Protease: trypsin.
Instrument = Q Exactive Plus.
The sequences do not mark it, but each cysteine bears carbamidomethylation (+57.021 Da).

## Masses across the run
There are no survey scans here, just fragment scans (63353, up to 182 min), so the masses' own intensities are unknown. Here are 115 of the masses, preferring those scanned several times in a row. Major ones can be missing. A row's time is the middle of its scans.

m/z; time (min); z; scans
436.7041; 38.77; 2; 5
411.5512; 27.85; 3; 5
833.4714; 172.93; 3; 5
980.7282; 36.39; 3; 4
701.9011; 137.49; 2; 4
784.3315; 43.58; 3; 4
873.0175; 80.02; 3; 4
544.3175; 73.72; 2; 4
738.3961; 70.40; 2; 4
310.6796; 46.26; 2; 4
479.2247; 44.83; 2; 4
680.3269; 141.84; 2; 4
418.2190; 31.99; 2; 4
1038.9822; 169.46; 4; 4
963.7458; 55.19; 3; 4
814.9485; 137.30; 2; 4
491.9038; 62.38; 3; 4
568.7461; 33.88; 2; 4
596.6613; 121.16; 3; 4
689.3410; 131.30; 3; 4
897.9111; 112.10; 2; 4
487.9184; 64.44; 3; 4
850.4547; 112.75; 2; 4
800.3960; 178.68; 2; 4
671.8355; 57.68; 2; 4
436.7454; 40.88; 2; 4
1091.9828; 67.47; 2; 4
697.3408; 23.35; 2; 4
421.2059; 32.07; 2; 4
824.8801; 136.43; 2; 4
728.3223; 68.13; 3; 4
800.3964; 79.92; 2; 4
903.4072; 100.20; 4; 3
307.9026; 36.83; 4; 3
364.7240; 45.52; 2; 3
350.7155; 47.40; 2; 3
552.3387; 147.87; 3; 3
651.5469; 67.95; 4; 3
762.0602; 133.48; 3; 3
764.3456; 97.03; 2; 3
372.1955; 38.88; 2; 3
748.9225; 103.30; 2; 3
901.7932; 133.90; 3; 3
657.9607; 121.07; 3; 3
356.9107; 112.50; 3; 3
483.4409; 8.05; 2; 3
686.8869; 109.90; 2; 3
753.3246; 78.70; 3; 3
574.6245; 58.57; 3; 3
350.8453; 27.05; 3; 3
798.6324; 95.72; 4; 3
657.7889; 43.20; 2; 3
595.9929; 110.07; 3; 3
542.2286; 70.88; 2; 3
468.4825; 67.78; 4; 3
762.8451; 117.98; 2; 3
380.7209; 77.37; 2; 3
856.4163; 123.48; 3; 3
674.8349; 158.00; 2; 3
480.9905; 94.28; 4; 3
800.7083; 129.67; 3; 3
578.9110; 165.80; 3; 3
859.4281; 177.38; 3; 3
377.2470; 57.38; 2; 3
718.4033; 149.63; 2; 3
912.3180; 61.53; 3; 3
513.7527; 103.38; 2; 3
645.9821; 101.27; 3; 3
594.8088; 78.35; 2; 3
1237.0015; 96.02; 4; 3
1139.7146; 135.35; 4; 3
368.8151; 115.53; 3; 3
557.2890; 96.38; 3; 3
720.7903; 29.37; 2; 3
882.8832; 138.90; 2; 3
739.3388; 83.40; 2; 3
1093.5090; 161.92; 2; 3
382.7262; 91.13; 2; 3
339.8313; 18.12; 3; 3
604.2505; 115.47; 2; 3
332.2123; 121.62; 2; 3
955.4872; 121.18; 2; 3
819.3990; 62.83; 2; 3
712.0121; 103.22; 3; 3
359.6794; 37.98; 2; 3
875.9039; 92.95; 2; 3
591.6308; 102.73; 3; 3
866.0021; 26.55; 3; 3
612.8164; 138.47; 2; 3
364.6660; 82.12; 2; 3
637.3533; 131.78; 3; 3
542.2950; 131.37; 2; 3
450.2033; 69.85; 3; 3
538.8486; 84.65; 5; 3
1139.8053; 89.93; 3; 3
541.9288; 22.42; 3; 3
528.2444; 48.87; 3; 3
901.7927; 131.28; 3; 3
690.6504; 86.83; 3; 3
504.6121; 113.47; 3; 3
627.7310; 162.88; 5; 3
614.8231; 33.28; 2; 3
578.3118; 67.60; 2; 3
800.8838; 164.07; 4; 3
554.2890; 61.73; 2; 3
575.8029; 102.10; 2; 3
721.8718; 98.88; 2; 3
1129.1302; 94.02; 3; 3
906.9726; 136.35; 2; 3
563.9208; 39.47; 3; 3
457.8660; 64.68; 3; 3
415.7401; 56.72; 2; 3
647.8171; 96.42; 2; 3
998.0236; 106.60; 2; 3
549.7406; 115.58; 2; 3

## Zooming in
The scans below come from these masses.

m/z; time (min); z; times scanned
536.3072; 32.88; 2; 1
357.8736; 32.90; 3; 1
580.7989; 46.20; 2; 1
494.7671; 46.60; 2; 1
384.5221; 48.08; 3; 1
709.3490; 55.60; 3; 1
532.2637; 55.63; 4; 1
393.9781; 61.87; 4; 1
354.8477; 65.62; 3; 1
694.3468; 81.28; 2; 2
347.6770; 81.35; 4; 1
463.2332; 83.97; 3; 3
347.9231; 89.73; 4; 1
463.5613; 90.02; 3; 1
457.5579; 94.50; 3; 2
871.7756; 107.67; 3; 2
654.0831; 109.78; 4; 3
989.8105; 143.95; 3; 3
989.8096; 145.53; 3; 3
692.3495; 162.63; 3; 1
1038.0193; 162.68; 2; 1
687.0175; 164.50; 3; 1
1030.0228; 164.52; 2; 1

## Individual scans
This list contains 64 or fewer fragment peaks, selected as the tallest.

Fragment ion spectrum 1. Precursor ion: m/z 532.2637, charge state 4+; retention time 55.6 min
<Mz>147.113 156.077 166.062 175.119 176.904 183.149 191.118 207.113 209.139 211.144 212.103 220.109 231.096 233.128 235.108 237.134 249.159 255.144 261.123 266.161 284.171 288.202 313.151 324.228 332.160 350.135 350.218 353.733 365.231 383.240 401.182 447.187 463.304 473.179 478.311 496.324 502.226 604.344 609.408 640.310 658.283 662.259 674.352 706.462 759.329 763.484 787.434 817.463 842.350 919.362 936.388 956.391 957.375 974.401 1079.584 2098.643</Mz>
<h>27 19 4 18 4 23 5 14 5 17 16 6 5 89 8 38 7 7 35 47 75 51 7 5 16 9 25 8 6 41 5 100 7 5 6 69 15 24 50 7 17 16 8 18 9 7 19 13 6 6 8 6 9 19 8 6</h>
Putative IDs:
  PYADPNTCKGDSGGPLIVHK - near certain, 99%
Ions assigned:
- y1, 147.113
- int. PL-CO, 183.149
- int. YA-CO, 207.113
- int. VH-CO, 209.139
- int. PL, 211.144
- int. PN, 212.103
- a2, 233.128
- int. YA, 235.108
- int. VH, 237.134
- b2, 261.123
- y2-H2O, 266.161
- y2, 284.171
- int. PNT, 313.151
- int. PLI, 324.228
- b3, 332.160
- int. YAD, 350.135
- int. IVH, 350.218
- y6²⁺, 353.733
- y3-H2O, 365.231
- y3, 383.240
- b4, 447.187
- int. LIVH, 463.304
- int. PNTC, 473.179
- y4-H2O, 478.311
- y4, 496.324
- y12²⁺, 604.344
- y5, 609.408
- b6, 658.283
- y6, 706.462
- b7, 759.329
- y7, 763.484
- b8, 919.362
- y11, 1079.584

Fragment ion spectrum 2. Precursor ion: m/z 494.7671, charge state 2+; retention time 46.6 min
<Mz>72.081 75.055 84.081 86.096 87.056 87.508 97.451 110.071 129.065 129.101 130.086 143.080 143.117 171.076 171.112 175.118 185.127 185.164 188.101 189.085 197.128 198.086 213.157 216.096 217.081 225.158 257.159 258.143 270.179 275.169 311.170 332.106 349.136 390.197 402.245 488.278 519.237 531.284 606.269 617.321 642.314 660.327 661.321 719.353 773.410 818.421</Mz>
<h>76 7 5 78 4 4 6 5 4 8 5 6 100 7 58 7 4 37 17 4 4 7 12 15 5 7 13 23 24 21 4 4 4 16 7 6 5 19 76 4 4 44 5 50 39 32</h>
Putative IDs:
  GIVISEDQK - near certain, 99%
Ions assigned:
- immonium V, 72.081
- immonium K-NH3, 84.081
- immonium L/I, 86.096
- y1-H2O, 129.101
- y1-NH3, 130.086
- a2, 143.117
- b2, 171.112
- int. IV-CO, 185.164
- int. SE-CO, 189.085
- int. IV, 213.157
- int. SE, 217.081
- y2-H2O, 257.159
- y2-NH3, 258.143
- b3, 270.179
- y2, 275.169
- int. SED, 332.106
- y3, 390.197
- y4, 519.237
- y5, 606.269
- y6, 719.353
- y7, 818.421

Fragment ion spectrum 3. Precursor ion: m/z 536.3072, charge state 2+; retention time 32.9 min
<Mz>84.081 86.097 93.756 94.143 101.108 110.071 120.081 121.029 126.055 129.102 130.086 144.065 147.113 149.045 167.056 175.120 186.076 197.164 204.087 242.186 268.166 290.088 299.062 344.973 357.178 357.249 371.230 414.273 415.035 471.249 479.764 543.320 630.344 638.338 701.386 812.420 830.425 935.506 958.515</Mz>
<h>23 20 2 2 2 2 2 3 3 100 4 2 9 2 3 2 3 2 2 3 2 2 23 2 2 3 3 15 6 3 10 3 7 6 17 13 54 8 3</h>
Putative IDs:
  IKEASEGPLK - near certain, 99%
Ions assigned:
- immonium K-NH3, 84.081
- immonium L/I, 86.097
- immonium K, 101.108
- y1-H2O, 129.102
- y1-NH3, 130.086
- y1, 147.113
- b2, 242.186
- int. GPL, 268.166
- y3, 357.249
- b3, 371.230
- y4, 414.273
- y9-NH3²⁺, 471.249
- y9²⁺, 479.764
- y5, 543.320
- y6, 630.344
- y7, 701.386
- b8, 812.420
- y8, 830.425
- y9, 958.515

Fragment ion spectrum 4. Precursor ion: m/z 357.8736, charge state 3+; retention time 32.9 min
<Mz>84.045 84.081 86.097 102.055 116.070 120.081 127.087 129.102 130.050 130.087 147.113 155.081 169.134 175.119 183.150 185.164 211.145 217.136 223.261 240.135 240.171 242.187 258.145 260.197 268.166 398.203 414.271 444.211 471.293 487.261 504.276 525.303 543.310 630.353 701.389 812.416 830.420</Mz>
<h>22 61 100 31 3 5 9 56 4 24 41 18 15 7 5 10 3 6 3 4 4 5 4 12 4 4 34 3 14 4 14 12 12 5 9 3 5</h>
The same neutral mass as scan 3, at another charge and at about the same time. Recurring here: that scan's b2, b8, y1, y4, y5, y7 and y8.
Putative IDs:
  IKEASEGPLK - near certain, 99%
Ions assigned:
- immonium E-H2O, 84.045
- immonium K-NH3, 84.081
- immonium L/I, 86.097
- immonium E, 102.055
- int. GP-CO, 127.087
- y1-H2O, 129.102
- y1-NH3, 130.087
- y1, 147.113
- int. GP, 155.081
- int. PL-CO, 183.150
- int. PL, 211.145
- int. KE-H2O, 240.135
- b2, 242.187
- int. KE, 258.145
- y2, 260.197
- int. GPL, 268.166
- b8-NH3²⁺, 398.203
- y4, 414.271
- y5-H2O, 525.303
- y5, 543.310
- y7, 701.389
- b8, 812.416
- y8, 830.420

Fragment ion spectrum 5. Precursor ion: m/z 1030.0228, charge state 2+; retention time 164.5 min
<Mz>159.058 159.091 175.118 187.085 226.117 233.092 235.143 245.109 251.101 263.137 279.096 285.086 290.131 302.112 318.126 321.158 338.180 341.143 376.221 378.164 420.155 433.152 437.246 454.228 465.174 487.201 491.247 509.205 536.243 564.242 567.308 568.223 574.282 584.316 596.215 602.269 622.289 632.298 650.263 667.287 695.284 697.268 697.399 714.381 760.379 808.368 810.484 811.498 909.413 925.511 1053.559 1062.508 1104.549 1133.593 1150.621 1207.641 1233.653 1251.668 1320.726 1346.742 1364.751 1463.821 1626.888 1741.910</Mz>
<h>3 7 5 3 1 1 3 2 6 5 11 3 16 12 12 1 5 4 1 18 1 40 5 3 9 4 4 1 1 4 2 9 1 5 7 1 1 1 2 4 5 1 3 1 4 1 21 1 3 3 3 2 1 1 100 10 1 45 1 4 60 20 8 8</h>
Putative IDs:
  MWDYVLTPQDILFVYR - near certain, 99%
Ions assigned:
- immonium W, 159.091
- y1, 175.118
- int. PQ, 226.117
- int. YV-CO, 235.143
- int. DY-CO, 251.101
- int. YV, 263.137
- int. DY, 279.096
- a2, 290.131
- int. WD, 302.112
- b2, 318.126
- y2-NH3, 321.158
- y2, 338.180
- int. PQD, 341.143
- int. YVL, 376.221
- int. DYV, 378.164
- b3, 433.152
- y3, 437.246
- int. PQDI, 454.228
- int. WDY, 465.174
- int. DYVL, 491.247
- int. WDYV, 564.242
- int. PQDIL, 567.308
- a4, 568.223
- y4, 584.316
- b4, 596.215
- a5, 667.287
- b5, 695.284
- y5, 697.399
- int. PQDILF, 714.381
- b6, 808.368
- y6, 810.484
- b7, 909.413
- y7, 925.511
- y8, 1053.559
- y9-NH3, 1133.593
- y9, 1150.621
- y10-H2O, 1233.653
- y10, 1251.668
- y11-H2O, 1346.742
- y11, 1364.751
- y12, 1463.821
- y13, 1626.888
- y14, 1741.910

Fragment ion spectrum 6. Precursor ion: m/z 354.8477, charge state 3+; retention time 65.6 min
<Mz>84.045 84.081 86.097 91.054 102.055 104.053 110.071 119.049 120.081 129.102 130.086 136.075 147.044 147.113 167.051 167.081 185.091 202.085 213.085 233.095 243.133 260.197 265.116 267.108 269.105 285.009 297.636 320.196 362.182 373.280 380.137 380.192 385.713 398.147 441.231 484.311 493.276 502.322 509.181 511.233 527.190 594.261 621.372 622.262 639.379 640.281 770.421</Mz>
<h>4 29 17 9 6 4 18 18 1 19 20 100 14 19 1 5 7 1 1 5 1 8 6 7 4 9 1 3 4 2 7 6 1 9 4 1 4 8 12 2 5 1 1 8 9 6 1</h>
Putative IDs:
  YEMHELLK - near certain, 99%
Ions assigned:
- immonium E-H2O, 84.045
- immonium K-NH3, 84.081
- immonium L/I, 86.097
- immonium E, 102.055
- immonium M, 104.053
- immonium H, 110.071
- y1-H2O, 129.102
- y1-NH3, 130.086
- immonium Y, 136.075
- y1, 147.113
- int. EL, 243.133
- y2, 260.197
- a2, 265.116
- int. HE, 267.108
- int. MH, 269.105
- y5²⁺, 320.196
- int. HEL-H2O, 362.182
- y3, 373.280
- int. EMH-H2O, 380.137
- int. HEL, 380.192
- y6²⁺, 385.713
- int. EMH, 398.147
- y7-H2O²⁺, 441.231
- y4-H2O, 484.311
- int. HELL, 493.276
- y4, 502.322
- int. MHEL, 511.233
- int. EMHE, 527.190
- y5-H2O, 621.372
- y5, 639.379
- y6, 770.421

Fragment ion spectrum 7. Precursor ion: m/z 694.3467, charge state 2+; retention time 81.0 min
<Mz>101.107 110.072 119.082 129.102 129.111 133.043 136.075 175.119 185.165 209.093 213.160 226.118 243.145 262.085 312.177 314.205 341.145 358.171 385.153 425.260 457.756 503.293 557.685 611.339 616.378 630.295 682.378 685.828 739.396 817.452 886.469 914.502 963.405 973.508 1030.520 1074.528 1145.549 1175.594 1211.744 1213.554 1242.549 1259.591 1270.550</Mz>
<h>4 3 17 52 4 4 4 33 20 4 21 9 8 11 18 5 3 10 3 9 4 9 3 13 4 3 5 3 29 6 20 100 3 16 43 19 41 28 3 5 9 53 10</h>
Putative IDs:
  KNDGSFGAWLHR - near certain, 99%
Ions assigned:
- a1, 101.107
- immonium H, 110.072
- y1, 175.119
- b2-NH3, 226.118
- b2, 243.145
- y2, 312.177
- b3-NH3, 341.145
- b3, 358.171
- y3, 425.260
- y4, 611.339
- y11²⁺, 630.295
- y5, 682.378
- p-NH3²⁺, 685.828
- y6, 739.396
- y7, 886.469
- y8, 973.508
- y9, 1030.520
- y10, 1145.549
- y11-NH3, 1242.549
- y11, 1259.591

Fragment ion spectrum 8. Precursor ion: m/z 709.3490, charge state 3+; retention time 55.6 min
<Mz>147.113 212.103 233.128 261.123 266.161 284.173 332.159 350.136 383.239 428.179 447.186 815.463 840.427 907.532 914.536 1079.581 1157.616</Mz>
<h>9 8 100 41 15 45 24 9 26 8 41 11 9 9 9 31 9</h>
Same neutral mass as scan 1, at another charge and at about the same time. The peaks in common include that scan's b2, b3, b4, y1, y2, y3 and y11.
Putative IDs:
  PYADPNTCKGDSGGPLIVHK - very likely, 90%
Ions assigned:
- y1, 147.113
- int. PN, 212.103
- a2, 233.128
- b2, 261.123
- y2-H2O, 266.161
- y2, 284.173
- b3, 332.159
- int. YAD, 350.136
- y3, 383.239
- int. DPNT, 428.179
- b4, 447.186
- y16²⁺, 840.427
- y9, 907.532
- y11, 1079.581

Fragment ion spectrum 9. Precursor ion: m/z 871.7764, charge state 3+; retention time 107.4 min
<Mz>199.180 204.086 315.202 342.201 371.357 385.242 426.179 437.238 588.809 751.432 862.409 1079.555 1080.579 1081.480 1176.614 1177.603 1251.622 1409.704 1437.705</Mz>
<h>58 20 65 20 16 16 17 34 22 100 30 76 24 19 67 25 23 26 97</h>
Putative IDs:
  LIDALESHRDTWPPACPPLEPAK - very likely, 90%
Ions assigned:
- a2, 199.180
- y3, 315.202
- b3, 342.201
- int. PPAC, 426.179
- int. PPLE, 437.238
- y11²⁺, 588.809
- y7, 751.432
- y10, 1079.555
- y11, 1176.614
- b11, 1251.622
- b12, 1437.705

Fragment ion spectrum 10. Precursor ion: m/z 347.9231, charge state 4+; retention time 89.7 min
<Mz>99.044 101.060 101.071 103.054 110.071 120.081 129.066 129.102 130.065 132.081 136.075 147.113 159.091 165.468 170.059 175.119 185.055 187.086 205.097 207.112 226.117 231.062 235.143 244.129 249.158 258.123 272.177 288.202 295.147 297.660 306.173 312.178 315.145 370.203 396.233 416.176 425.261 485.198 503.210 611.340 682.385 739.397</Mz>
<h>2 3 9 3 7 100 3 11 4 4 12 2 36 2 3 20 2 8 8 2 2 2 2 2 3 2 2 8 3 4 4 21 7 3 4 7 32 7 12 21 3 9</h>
Against scan 7, the neutral mass is about 0.98 Da heavier. Recurring here: scan 7's y1, y2, y3, y4, y5 and y6. Moved by the same mass: scan 7's b2 to 244.129.
Putative IDs:
  KN(deam)DGSFGAWLHR - near certain, 98%
Ions assigned:
- int. GA-CO, 101.071
- immonium H, 110.071
- immonium F, 120.081
- int. GA, 129.066
- immonium W, 159.091
- y1, 175.119
- int. FG, 205.097
- b2-H2O, 226.117
- int. N(deam)D, 231.062
- b2, 244.129
- int. AW, 258.123
- y2-NH3, 295.147
- y4-NH3²⁺, 297.660
- y4²⁺, 306.173
- y2, 312.178
- int. GAW, 315.145
- y6²⁺, 370.203
- b4, 416.176
- y3, 425.261
- b5-H2O, 485.198
- b5, 503.210
- y4, 611.340
- y5, 682.385
- y6, 739.397

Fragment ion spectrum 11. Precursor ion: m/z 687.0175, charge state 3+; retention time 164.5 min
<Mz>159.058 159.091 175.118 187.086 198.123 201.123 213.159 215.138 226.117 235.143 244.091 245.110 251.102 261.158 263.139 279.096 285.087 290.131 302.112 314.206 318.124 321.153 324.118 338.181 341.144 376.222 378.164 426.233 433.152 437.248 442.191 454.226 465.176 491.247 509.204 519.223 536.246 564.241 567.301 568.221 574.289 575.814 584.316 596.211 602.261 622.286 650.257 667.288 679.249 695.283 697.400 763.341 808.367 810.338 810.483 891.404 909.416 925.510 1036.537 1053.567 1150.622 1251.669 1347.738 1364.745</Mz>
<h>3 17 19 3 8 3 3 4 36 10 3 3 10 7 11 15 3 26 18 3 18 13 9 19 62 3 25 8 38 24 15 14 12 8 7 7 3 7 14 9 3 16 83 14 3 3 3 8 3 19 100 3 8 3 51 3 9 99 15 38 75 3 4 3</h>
Same neutral mass as scan 5, in a different charge state and at about the same time. Shared peaks include scan 5's y4, y5, y6, y7, y8, y9, y10 and y11.
Putative IDs:
  MWDYVLTPQDILFVYR - near certain, 99%
Ions assigned:
- immonium W, 159.091
- y1, 175.118
- int. PQ-CO, 198.123
- int. VL, 213.159
- int. LT, 215.138
- int. PQ, 226.117
- int. YV-CO, 235.143
- int. QD, 244.091
- int. DY-CO, 251.102
- int. LF, 261.158
- int. YV, 263.139
- int. DY, 279.096
- a2, 290.131
- int. WD, 302.112
- int. VLT, 314.206
- b2, 318.124
- y2-NH3, 321.153
- y2, 338.181
- int. PQD, 341.144
- int. YVL, 376.222
- int. DYV, 378.164
- b3, 433.152
- y3, 437.248
- int. TPQD, 442.191
- int. PQDI, 454.226
- int. WDY, 465.176
- int. DYVL, 491.247
- int. WDYV, 564.241
- a4, 568.221
- y9²⁺, 575.814
- y4, 584.316
- b4, 596.211
- a5, 667.288
- b5, 695.283
- y5, 697.400
- b6, 808.367
- y6, 810.483
- b7-H2O, 891.404
- b7, 909.416
- y7, 925.510
- y8-NH3, 1036.537
- y8, 1053.567
- y9, 1150.622
- y10, 1251.669
- y11, 1364.745

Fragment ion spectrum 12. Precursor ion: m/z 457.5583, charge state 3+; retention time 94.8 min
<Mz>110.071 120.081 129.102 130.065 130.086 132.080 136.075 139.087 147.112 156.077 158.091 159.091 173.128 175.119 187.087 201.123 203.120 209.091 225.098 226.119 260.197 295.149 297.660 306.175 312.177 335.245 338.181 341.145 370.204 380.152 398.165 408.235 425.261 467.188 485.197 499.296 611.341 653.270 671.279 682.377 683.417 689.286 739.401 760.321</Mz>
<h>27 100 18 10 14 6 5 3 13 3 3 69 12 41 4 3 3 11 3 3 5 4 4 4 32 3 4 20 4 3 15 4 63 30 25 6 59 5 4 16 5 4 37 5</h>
Against scan 7, this peptide measures about 17.03 Da lighter. The peaks in common include scan 7's y1, y2, y3, y4, y5 and y6. Shifted by that mass: that scan's b2 to 226.119, b3 to 341.145.
Putative IDs:
  KN(-nh3)DGSFGAWLHR - likely, 75%
Ions assigned:
- immonium H, 110.071
- immonium F, 120.081
- y1-NH3, 158.091
- immonium W, 159.091
- y1, 175.119
- b2-NH3, 209.091
- b2, 226.119
- y2-NH3, 295.149
- y4-NH3²⁺, 297.660
- y4²⁺, 306.175
- y2, 312.177
- b3, 341.145
- y6²⁺, 370.204
- b4-H2O, 380.152
- b4, 398.165
- y3-NH3, 408.235
- y3, 425.261
- b5-H2O, 467.188
- b5, 485.197
- y4, 611.341
- b7-H2O, 671.279
- y5, 682.377
- b7, 689.286
- y6, 739.401
- b8, 760.321

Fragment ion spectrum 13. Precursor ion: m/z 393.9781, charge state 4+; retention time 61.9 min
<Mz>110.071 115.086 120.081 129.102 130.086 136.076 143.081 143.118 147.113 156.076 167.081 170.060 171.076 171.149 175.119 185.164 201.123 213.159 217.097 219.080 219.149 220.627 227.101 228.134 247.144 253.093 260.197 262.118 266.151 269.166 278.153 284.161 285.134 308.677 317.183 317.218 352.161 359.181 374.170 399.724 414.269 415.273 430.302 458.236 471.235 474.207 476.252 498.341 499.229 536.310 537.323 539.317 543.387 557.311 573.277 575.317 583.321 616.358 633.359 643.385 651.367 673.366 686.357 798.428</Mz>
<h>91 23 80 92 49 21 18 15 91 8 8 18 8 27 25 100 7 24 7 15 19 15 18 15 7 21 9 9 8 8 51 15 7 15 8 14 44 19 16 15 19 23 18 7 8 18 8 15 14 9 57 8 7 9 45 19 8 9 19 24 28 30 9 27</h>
Putative IDs:
  KYPSVVVFNPHKR isolated at M+2 - near certain, 99%
Ions assigned:
- immonium H, 110.071
- immonium F, 120.081
- immonium Y, 136.076
- y1, 175.119
- int. PSV-H2O, 266.151
- y4²⁺, 269.166
- int. PSV, 284.161
- y6²⁺, 399.724
- b4-H2O, 458.236
- b4, 476.252
- y4, 537.323
- b5-H2O, 557.311
- b5, 575.317
- y10-NH3²⁺, 583.321
- y5, 651.367
- y6, 798.428

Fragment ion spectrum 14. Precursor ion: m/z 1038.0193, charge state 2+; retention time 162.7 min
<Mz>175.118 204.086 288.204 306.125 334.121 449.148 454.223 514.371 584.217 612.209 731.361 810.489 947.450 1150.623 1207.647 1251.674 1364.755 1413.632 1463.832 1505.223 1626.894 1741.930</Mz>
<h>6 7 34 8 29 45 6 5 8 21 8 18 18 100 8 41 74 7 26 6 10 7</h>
Compared with scan 5, the neutral mass is about 15.99 Da heavier. Recurring here: scan 5's y1, y6, y9, y10, y11, y12, y13 and y14. Moved by the same mass: that scan's b2 to 334.121, b3 to 449.148, b4 to 612.209.
Putative IDs:
  M(ox)WDYVLTPQDILFVYR - likely, 75%
  MW(ox)DYVLTPQDILFVYR - long shot, 25%
Localization is not certain.
Ions assigned (top candidate):
- y1, 175.118
- a2, 306.125
- b2, 334.121
- b3, 449.148
- a4, 584.217
- b4, 612.209
- y6, 810.489
- y9, 1150.623
- y10, 1251.674
- y11, 1364.755
- y12, 1463.832
- y13, 1626.894
- y14, 1741.930

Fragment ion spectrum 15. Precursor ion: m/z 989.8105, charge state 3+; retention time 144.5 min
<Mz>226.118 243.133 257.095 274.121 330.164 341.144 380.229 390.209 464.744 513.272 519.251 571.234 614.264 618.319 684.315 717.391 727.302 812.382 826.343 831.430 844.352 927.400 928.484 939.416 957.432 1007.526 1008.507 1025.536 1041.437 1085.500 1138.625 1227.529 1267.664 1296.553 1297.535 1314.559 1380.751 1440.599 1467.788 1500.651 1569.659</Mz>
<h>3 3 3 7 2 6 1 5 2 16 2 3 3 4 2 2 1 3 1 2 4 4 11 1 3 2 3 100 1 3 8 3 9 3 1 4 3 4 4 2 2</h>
Putative IDs:
  LCPQDTELQDNWSLELPPNVVEGSAR - near certain, 99%
Ions assigned:
- int. PQ, 226.118
- int. EL, 243.133
- b2, 274.121
- int. SLE, 330.164
- int. PQD, 341.144
- y4, 390.209
- y9²⁺, 464.744
- y10²⁺, 513.272
- y5, 519.251
- int. PQDTE, 571.234
- b5, 614.264
- y6, 618.319
- int. PQDTEL, 684.315
- y7, 717.391
- b7-H2O, 826.343
- y8, 831.430
- b7, 844.352
- y9, 928.484
- b8-H2O, 939.416
- b8, 957.432
- y10-H2O, 1007.526
- y10-NH3, 1008.507
- y10, 1025.536
- b9, 1085.500
- y11, 1138.625
- y12, 1267.664
- b11-H2O, 1296.553
- b11-NH3, 1297.535
- b11, 1314.559
- y13, 1380.751
- y14, 1467.788
- b12, 1500.651
- b13-H2O, 1569.659

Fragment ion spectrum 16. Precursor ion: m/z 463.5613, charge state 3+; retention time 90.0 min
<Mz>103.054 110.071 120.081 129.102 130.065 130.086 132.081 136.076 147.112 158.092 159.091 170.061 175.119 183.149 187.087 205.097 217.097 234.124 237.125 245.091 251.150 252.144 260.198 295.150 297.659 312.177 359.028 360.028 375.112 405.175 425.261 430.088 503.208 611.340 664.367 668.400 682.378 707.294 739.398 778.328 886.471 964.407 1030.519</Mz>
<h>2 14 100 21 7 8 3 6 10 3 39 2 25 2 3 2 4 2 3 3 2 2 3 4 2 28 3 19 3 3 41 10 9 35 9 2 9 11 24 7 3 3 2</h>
Same neutral mass as scan 10, in a different charge state and at about the same time. Shared peaks include that scan's b5, y1, y2, y3, y4, y5 and y6.
Putative IDs:
  KN(deam)DGSFGAWLHR - near certain, 98%
Ions assigned:
- immonium H, 110.071
- immonium F, 120.081
- y1-NH3, 158.092
- immonium W, 159.091
- y1, 175.119
- int. FG, 205.097
- int. LH, 251.150
- y2-NH3, 295.150
- y4-NH3²⁺, 297.659
- y2, 312.177
- int. N(deam)DGS, 375.112
- y3, 425.261
- b5, 503.208
- y4, 611.340
- y5, 682.378
- b7, 707.294
- y6, 739.398
- b8, 778.328
- y7, 886.471
- b9, 964.407
- y9, 1030.519

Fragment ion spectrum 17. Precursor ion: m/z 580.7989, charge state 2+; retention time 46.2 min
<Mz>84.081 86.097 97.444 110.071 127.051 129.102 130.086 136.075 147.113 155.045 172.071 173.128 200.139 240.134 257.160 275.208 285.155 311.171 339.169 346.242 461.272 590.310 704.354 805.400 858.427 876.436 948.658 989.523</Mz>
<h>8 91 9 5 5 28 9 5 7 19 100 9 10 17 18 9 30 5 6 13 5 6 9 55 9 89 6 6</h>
Putative IDs:
  GNIATNEDAKK - near certain, 99%
Ions assigned:
- immonium K-NH3, 84.081
- immonium L/I, 86.097
- y1-H2O, 129.102
- y1-NH3, 130.086
- y1, 147.113
- b2-NH3, 155.045
- b2, 172.071
- int. AK, 200.139
- a3, 257.160
- y2, 275.208
- b3, 285.155
- b4-NH3, 339.169
- y3, 346.242
- y4, 461.272
- y5, 590.310
- y6, 704.354
- y7, 805.400
- y8-H2O, 858.427
- y8, 876.436
- y9, 989.523

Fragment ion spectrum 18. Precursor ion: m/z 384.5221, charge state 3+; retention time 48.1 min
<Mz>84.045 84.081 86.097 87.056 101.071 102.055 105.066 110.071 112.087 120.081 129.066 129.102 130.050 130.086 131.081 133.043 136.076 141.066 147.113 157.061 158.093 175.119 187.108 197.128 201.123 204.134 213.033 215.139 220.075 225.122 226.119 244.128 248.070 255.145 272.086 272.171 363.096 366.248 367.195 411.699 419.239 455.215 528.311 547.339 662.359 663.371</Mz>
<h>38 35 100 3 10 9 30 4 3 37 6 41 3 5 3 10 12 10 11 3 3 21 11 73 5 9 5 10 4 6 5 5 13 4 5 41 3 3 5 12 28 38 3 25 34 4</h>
Putative IDs:
  ELSCDKFPR - near certain, 99%
Ions assigned:
- immonium E-H2O, 84.045
- immonium K-NH3, 84.081
- immonium L/I, 86.097
- a1, 102.055
- immonium R-NH3, 112.087
- immonium F, 120.081
- immonium C(cam), 133.043
- y1-NH3, 158.093
- y1, 175.119
- int. LS, 201.123
- a2, 215.139
- int. SC-CO, 220.075
- b2-H2O, 225.122
- int. DK, 244.128
- int. SC, 248.070
- y2-NH3, 255.145
- y2, 272.171
- int. SCD, 363.096
- y6²⁺, 411.699
- y3, 419.239
- y7²⁺, 455.215
- y4, 547.339
- y5, 662.359

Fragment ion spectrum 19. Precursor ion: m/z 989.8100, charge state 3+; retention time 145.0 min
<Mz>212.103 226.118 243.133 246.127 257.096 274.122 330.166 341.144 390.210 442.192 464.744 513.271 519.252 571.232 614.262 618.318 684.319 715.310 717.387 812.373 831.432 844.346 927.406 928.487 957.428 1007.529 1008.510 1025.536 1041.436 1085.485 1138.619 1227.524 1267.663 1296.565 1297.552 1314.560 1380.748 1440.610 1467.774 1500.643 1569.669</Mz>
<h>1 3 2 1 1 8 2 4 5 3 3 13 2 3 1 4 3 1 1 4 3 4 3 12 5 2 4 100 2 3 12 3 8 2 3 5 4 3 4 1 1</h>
Same precursor as scan 15. The peaks in common include that scan's y9, y9²⁺, y10, y10²⁺, y11, y12, y13 and y14.
Putative IDs:
  LCPQDTELQDNWSLELPPNVVEGSAR - near certain, 99%
Ions assigned:
- int. PN, 212.103
- int. PQ, 226.118
- int. EL, 243.133
- a2, 246.127
- b2, 274.122
- int. SLE, 330.166
- int. PQD, 341.144
- y4, 390.210
- int. PQDT, 442.192
- y9²⁺, 464.744
- y10²⁺, 513.271
- y5, 519.252
- int. PQDTE, 571.232
- b5, 614.262
- y6, 618.318
- int. PQDTEL, 684.319
- b6, 715.310
- y7, 717.387
- y8, 831.432
- b7, 844.346
- y9, 928.487
- b8, 957.428
- y10-H2O, 1007.529
- y10-NH3, 1008.510
- y10, 1025.536
- b9, 1085.485
- y11, 1138.619
- y12, 1267.663
- b11-H2O, 1296.565
- b11, 1314.560
- y13, 1380.748
- y14, 1467.774
- b12, 1500.643
- b13-H2O, 1569.669

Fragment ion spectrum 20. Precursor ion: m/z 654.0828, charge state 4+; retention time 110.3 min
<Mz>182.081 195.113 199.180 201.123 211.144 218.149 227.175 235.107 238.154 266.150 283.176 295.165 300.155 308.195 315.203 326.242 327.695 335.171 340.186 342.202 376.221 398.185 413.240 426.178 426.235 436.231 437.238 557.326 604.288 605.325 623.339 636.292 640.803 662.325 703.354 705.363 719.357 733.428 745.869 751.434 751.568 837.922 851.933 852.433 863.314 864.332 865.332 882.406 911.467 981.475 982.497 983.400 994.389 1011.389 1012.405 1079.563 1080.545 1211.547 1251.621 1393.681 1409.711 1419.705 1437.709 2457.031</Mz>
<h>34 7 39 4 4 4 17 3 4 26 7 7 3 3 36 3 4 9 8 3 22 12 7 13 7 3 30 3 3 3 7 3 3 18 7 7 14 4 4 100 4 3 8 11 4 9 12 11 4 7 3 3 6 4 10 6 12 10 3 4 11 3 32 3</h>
Same neutral mass as scan 9, at another charge, but 3 min later. Shared peaks include scan 9's b3, b11, b12, y3, y7 and y10.
Putative IDs:
  LIDALESHRDTWPPACPPLEPAK - near certain, 99%
Ions assigned:
- int. PP, 195.113
- a2, 199.180
- y2-NH3, 201.123
- int. PL, 211.144
- y2, 218.149
- b2, 227.175
- int. PPA, 266.150
- int. IDA, 300.155
- int. PPL, 308.195
- y3, 315.203
- y6²⁺, 327.695
- int. PLE, 340.186
- b3, 342.202
- y7²⁺, 376.221
- b4, 413.240
- int. PPAC, 426.178
- y4-H2O, 426.235
- int. PPLE, 437.238
- y5, 557.326
- int. PPLEPA, 605.325
- b12²⁺, 719.357
- y7-H2O, 733.428
- y7, 751.434
- b15²⁺, 851.933
- b15²⁺ 13C, 852.433
- y8, 911.467
- y9, 982.497
- y10, 1079.563
- b11, 1251.621
- a12, 1409.711
- b12-H2O, 1419.705
- b12, 1437.709

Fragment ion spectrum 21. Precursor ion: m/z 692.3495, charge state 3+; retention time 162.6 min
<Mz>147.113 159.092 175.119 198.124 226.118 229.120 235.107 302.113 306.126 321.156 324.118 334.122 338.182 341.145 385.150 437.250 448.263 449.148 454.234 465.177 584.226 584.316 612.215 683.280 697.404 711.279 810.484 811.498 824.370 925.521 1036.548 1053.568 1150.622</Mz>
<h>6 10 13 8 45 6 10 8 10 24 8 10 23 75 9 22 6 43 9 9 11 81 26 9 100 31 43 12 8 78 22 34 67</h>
Compared with scan 5, the neutral mass is about 16.00 Da heavier. The peaks in common include that scan's y2, y3, y4, y5, y6, y7, y8 and y9. Shifted by that mass: that scan's b2 to 334.122, b3 to 449.148, b4 to 612.215, b5 to 711.279, b6 to 824.370.
Putative IDs:
  M(ox)WDYVLTPQDILFVYR - very likely, 85%
  MW(ox)DYVLTPQDILFVYR - long shot, 15%
Localization is not certain.
Ions assigned (top candidate):
- immonium W, 159.092
- y1, 175.119
- int. PQ-CO, 198.124
- int. PQ, 226.118
- int. DI, 229.120
- int. WD, 302.113
- a2, 306.126
- y2-NH3, 321.156
- b2, 334.122
- y2, 338.182
- int. PQD, 341.145
- b3-CH4SO, 385.150
- y3, 437.250
- b3, 449.148
- int. WDY, 465.177
- y4, 584.316
- b4, 612.215
- a5, 683.280
- y5, 697.404
- b5, 711.279
- y6, 810.484
- b6, 824.370
- y7, 925.521
- y8-NH3, 1036.548
- y8, 1053.568
- y9, 1150.622

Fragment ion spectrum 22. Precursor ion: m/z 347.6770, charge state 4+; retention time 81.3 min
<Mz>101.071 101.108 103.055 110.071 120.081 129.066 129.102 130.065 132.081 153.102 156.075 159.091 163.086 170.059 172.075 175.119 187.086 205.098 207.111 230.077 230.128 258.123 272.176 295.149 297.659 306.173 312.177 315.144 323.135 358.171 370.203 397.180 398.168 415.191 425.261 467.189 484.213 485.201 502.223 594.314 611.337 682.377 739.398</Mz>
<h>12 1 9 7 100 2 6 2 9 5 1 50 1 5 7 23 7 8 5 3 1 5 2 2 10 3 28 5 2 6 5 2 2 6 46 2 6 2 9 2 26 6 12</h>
The same neutral mass as scan 7, at another charge and at about the same time. Recurring here: that scan's b3, y1, y2, y3, y4, y5 and y6.
Putative IDs:
  KNDGSFGAWLHR - near certain, 99%
Ions assigned:
- int. GA-CO, 101.071
- a1, 101.108
- immonium H, 110.071
- immonium F, 120.081
- int. GA, 129.066
- immonium W, 159.091
- y1, 175.119
- int. FG, 205.098
- int. ND, 230.077
- int. AW-CO, 230.128
- int. AW, 258.123
- y2-NH3, 295.149
- y4-NH3²⁺, 297.659
- y4²⁺, 306.173
- y2, 312.177
- int. GAW, 315.144
- b3, 358.171
- y6²⁺, 370.203
- b4-H2O, 397.180
- b4-NH3, 398.168
- b4, 415.191
- y3, 425.261
- b5-H2O, 484.213
- b5-NH3, 485.201
- b5, 502.223
- y4-NH3, 594.314
- y4, 611.337
- y5, 682.377
- y6, 739.398

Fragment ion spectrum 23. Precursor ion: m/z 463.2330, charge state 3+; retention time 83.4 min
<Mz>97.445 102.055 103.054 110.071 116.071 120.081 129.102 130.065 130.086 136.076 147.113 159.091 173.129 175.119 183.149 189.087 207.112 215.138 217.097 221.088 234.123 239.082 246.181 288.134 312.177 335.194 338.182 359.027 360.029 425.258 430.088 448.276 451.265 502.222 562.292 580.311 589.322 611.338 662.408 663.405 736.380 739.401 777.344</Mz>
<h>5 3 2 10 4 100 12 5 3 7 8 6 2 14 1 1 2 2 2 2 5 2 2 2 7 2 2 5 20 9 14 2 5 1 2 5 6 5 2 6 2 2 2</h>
The same neutral mass as scan 7, in a different charge state, but 2 min later. Shared peaks include that scan's y1, y2, y3, y4 and y6.
Putative IDs:
  KNDGSFGAWLHR - near certain, 99%
Ions assigned:
- immonium H, 110.071
- immonium F, 120.081
- immonium W, 159.091
- y1, 175.119
- y2, 312.177
- y3, 425.258
- b5, 502.222
- y4, 611.338
- y6, 739.401
- b8, 777.344

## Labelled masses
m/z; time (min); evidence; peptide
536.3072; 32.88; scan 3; IKEASEGPLK
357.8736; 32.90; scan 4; IKEASEGPLK
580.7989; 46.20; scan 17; GNIATNEDAKK
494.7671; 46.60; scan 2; GIVISEDQK
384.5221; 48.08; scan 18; ELSCDKFPR
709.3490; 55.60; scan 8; PYADPNTCKGDSGGPLIVHK
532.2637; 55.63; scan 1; PYADPNTCKGDSGGPLIVHK
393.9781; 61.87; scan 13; KYPSVVVFNPHKR isolated at M+2
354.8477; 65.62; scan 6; YEMHELLK
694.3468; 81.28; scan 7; KNDGSFGAWLHR
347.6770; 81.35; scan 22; KNDGSFGAWLHR
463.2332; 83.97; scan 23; KNDGSFGAWLHR
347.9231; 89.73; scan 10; KN(deam)DGSFGAWLHR
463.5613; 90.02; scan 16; KN(deam)DGSFGAWLHR
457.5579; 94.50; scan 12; KN(-nh3)DGSFGAWLHR (uncertain)
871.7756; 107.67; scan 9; LIDALESHRDTWPPACPPLEPAK
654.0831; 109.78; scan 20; LIDALESHRDTWPPACPPLEPAK
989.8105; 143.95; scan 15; LCPQDTELQDNWSLELPPNVVEGSAR
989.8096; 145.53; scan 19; LCPQDTELQDNWSLELPPNVVEGSAR
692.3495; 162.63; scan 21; M(ox)WDYVLTPQDILFVYR (site uncertain)
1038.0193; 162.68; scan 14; M(ox)WDYVLTPQDILFVYR (site uncertain)
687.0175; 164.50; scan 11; MWDYVLTPQDILFVYR
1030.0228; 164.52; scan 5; MWDYVLTPQDILFVYR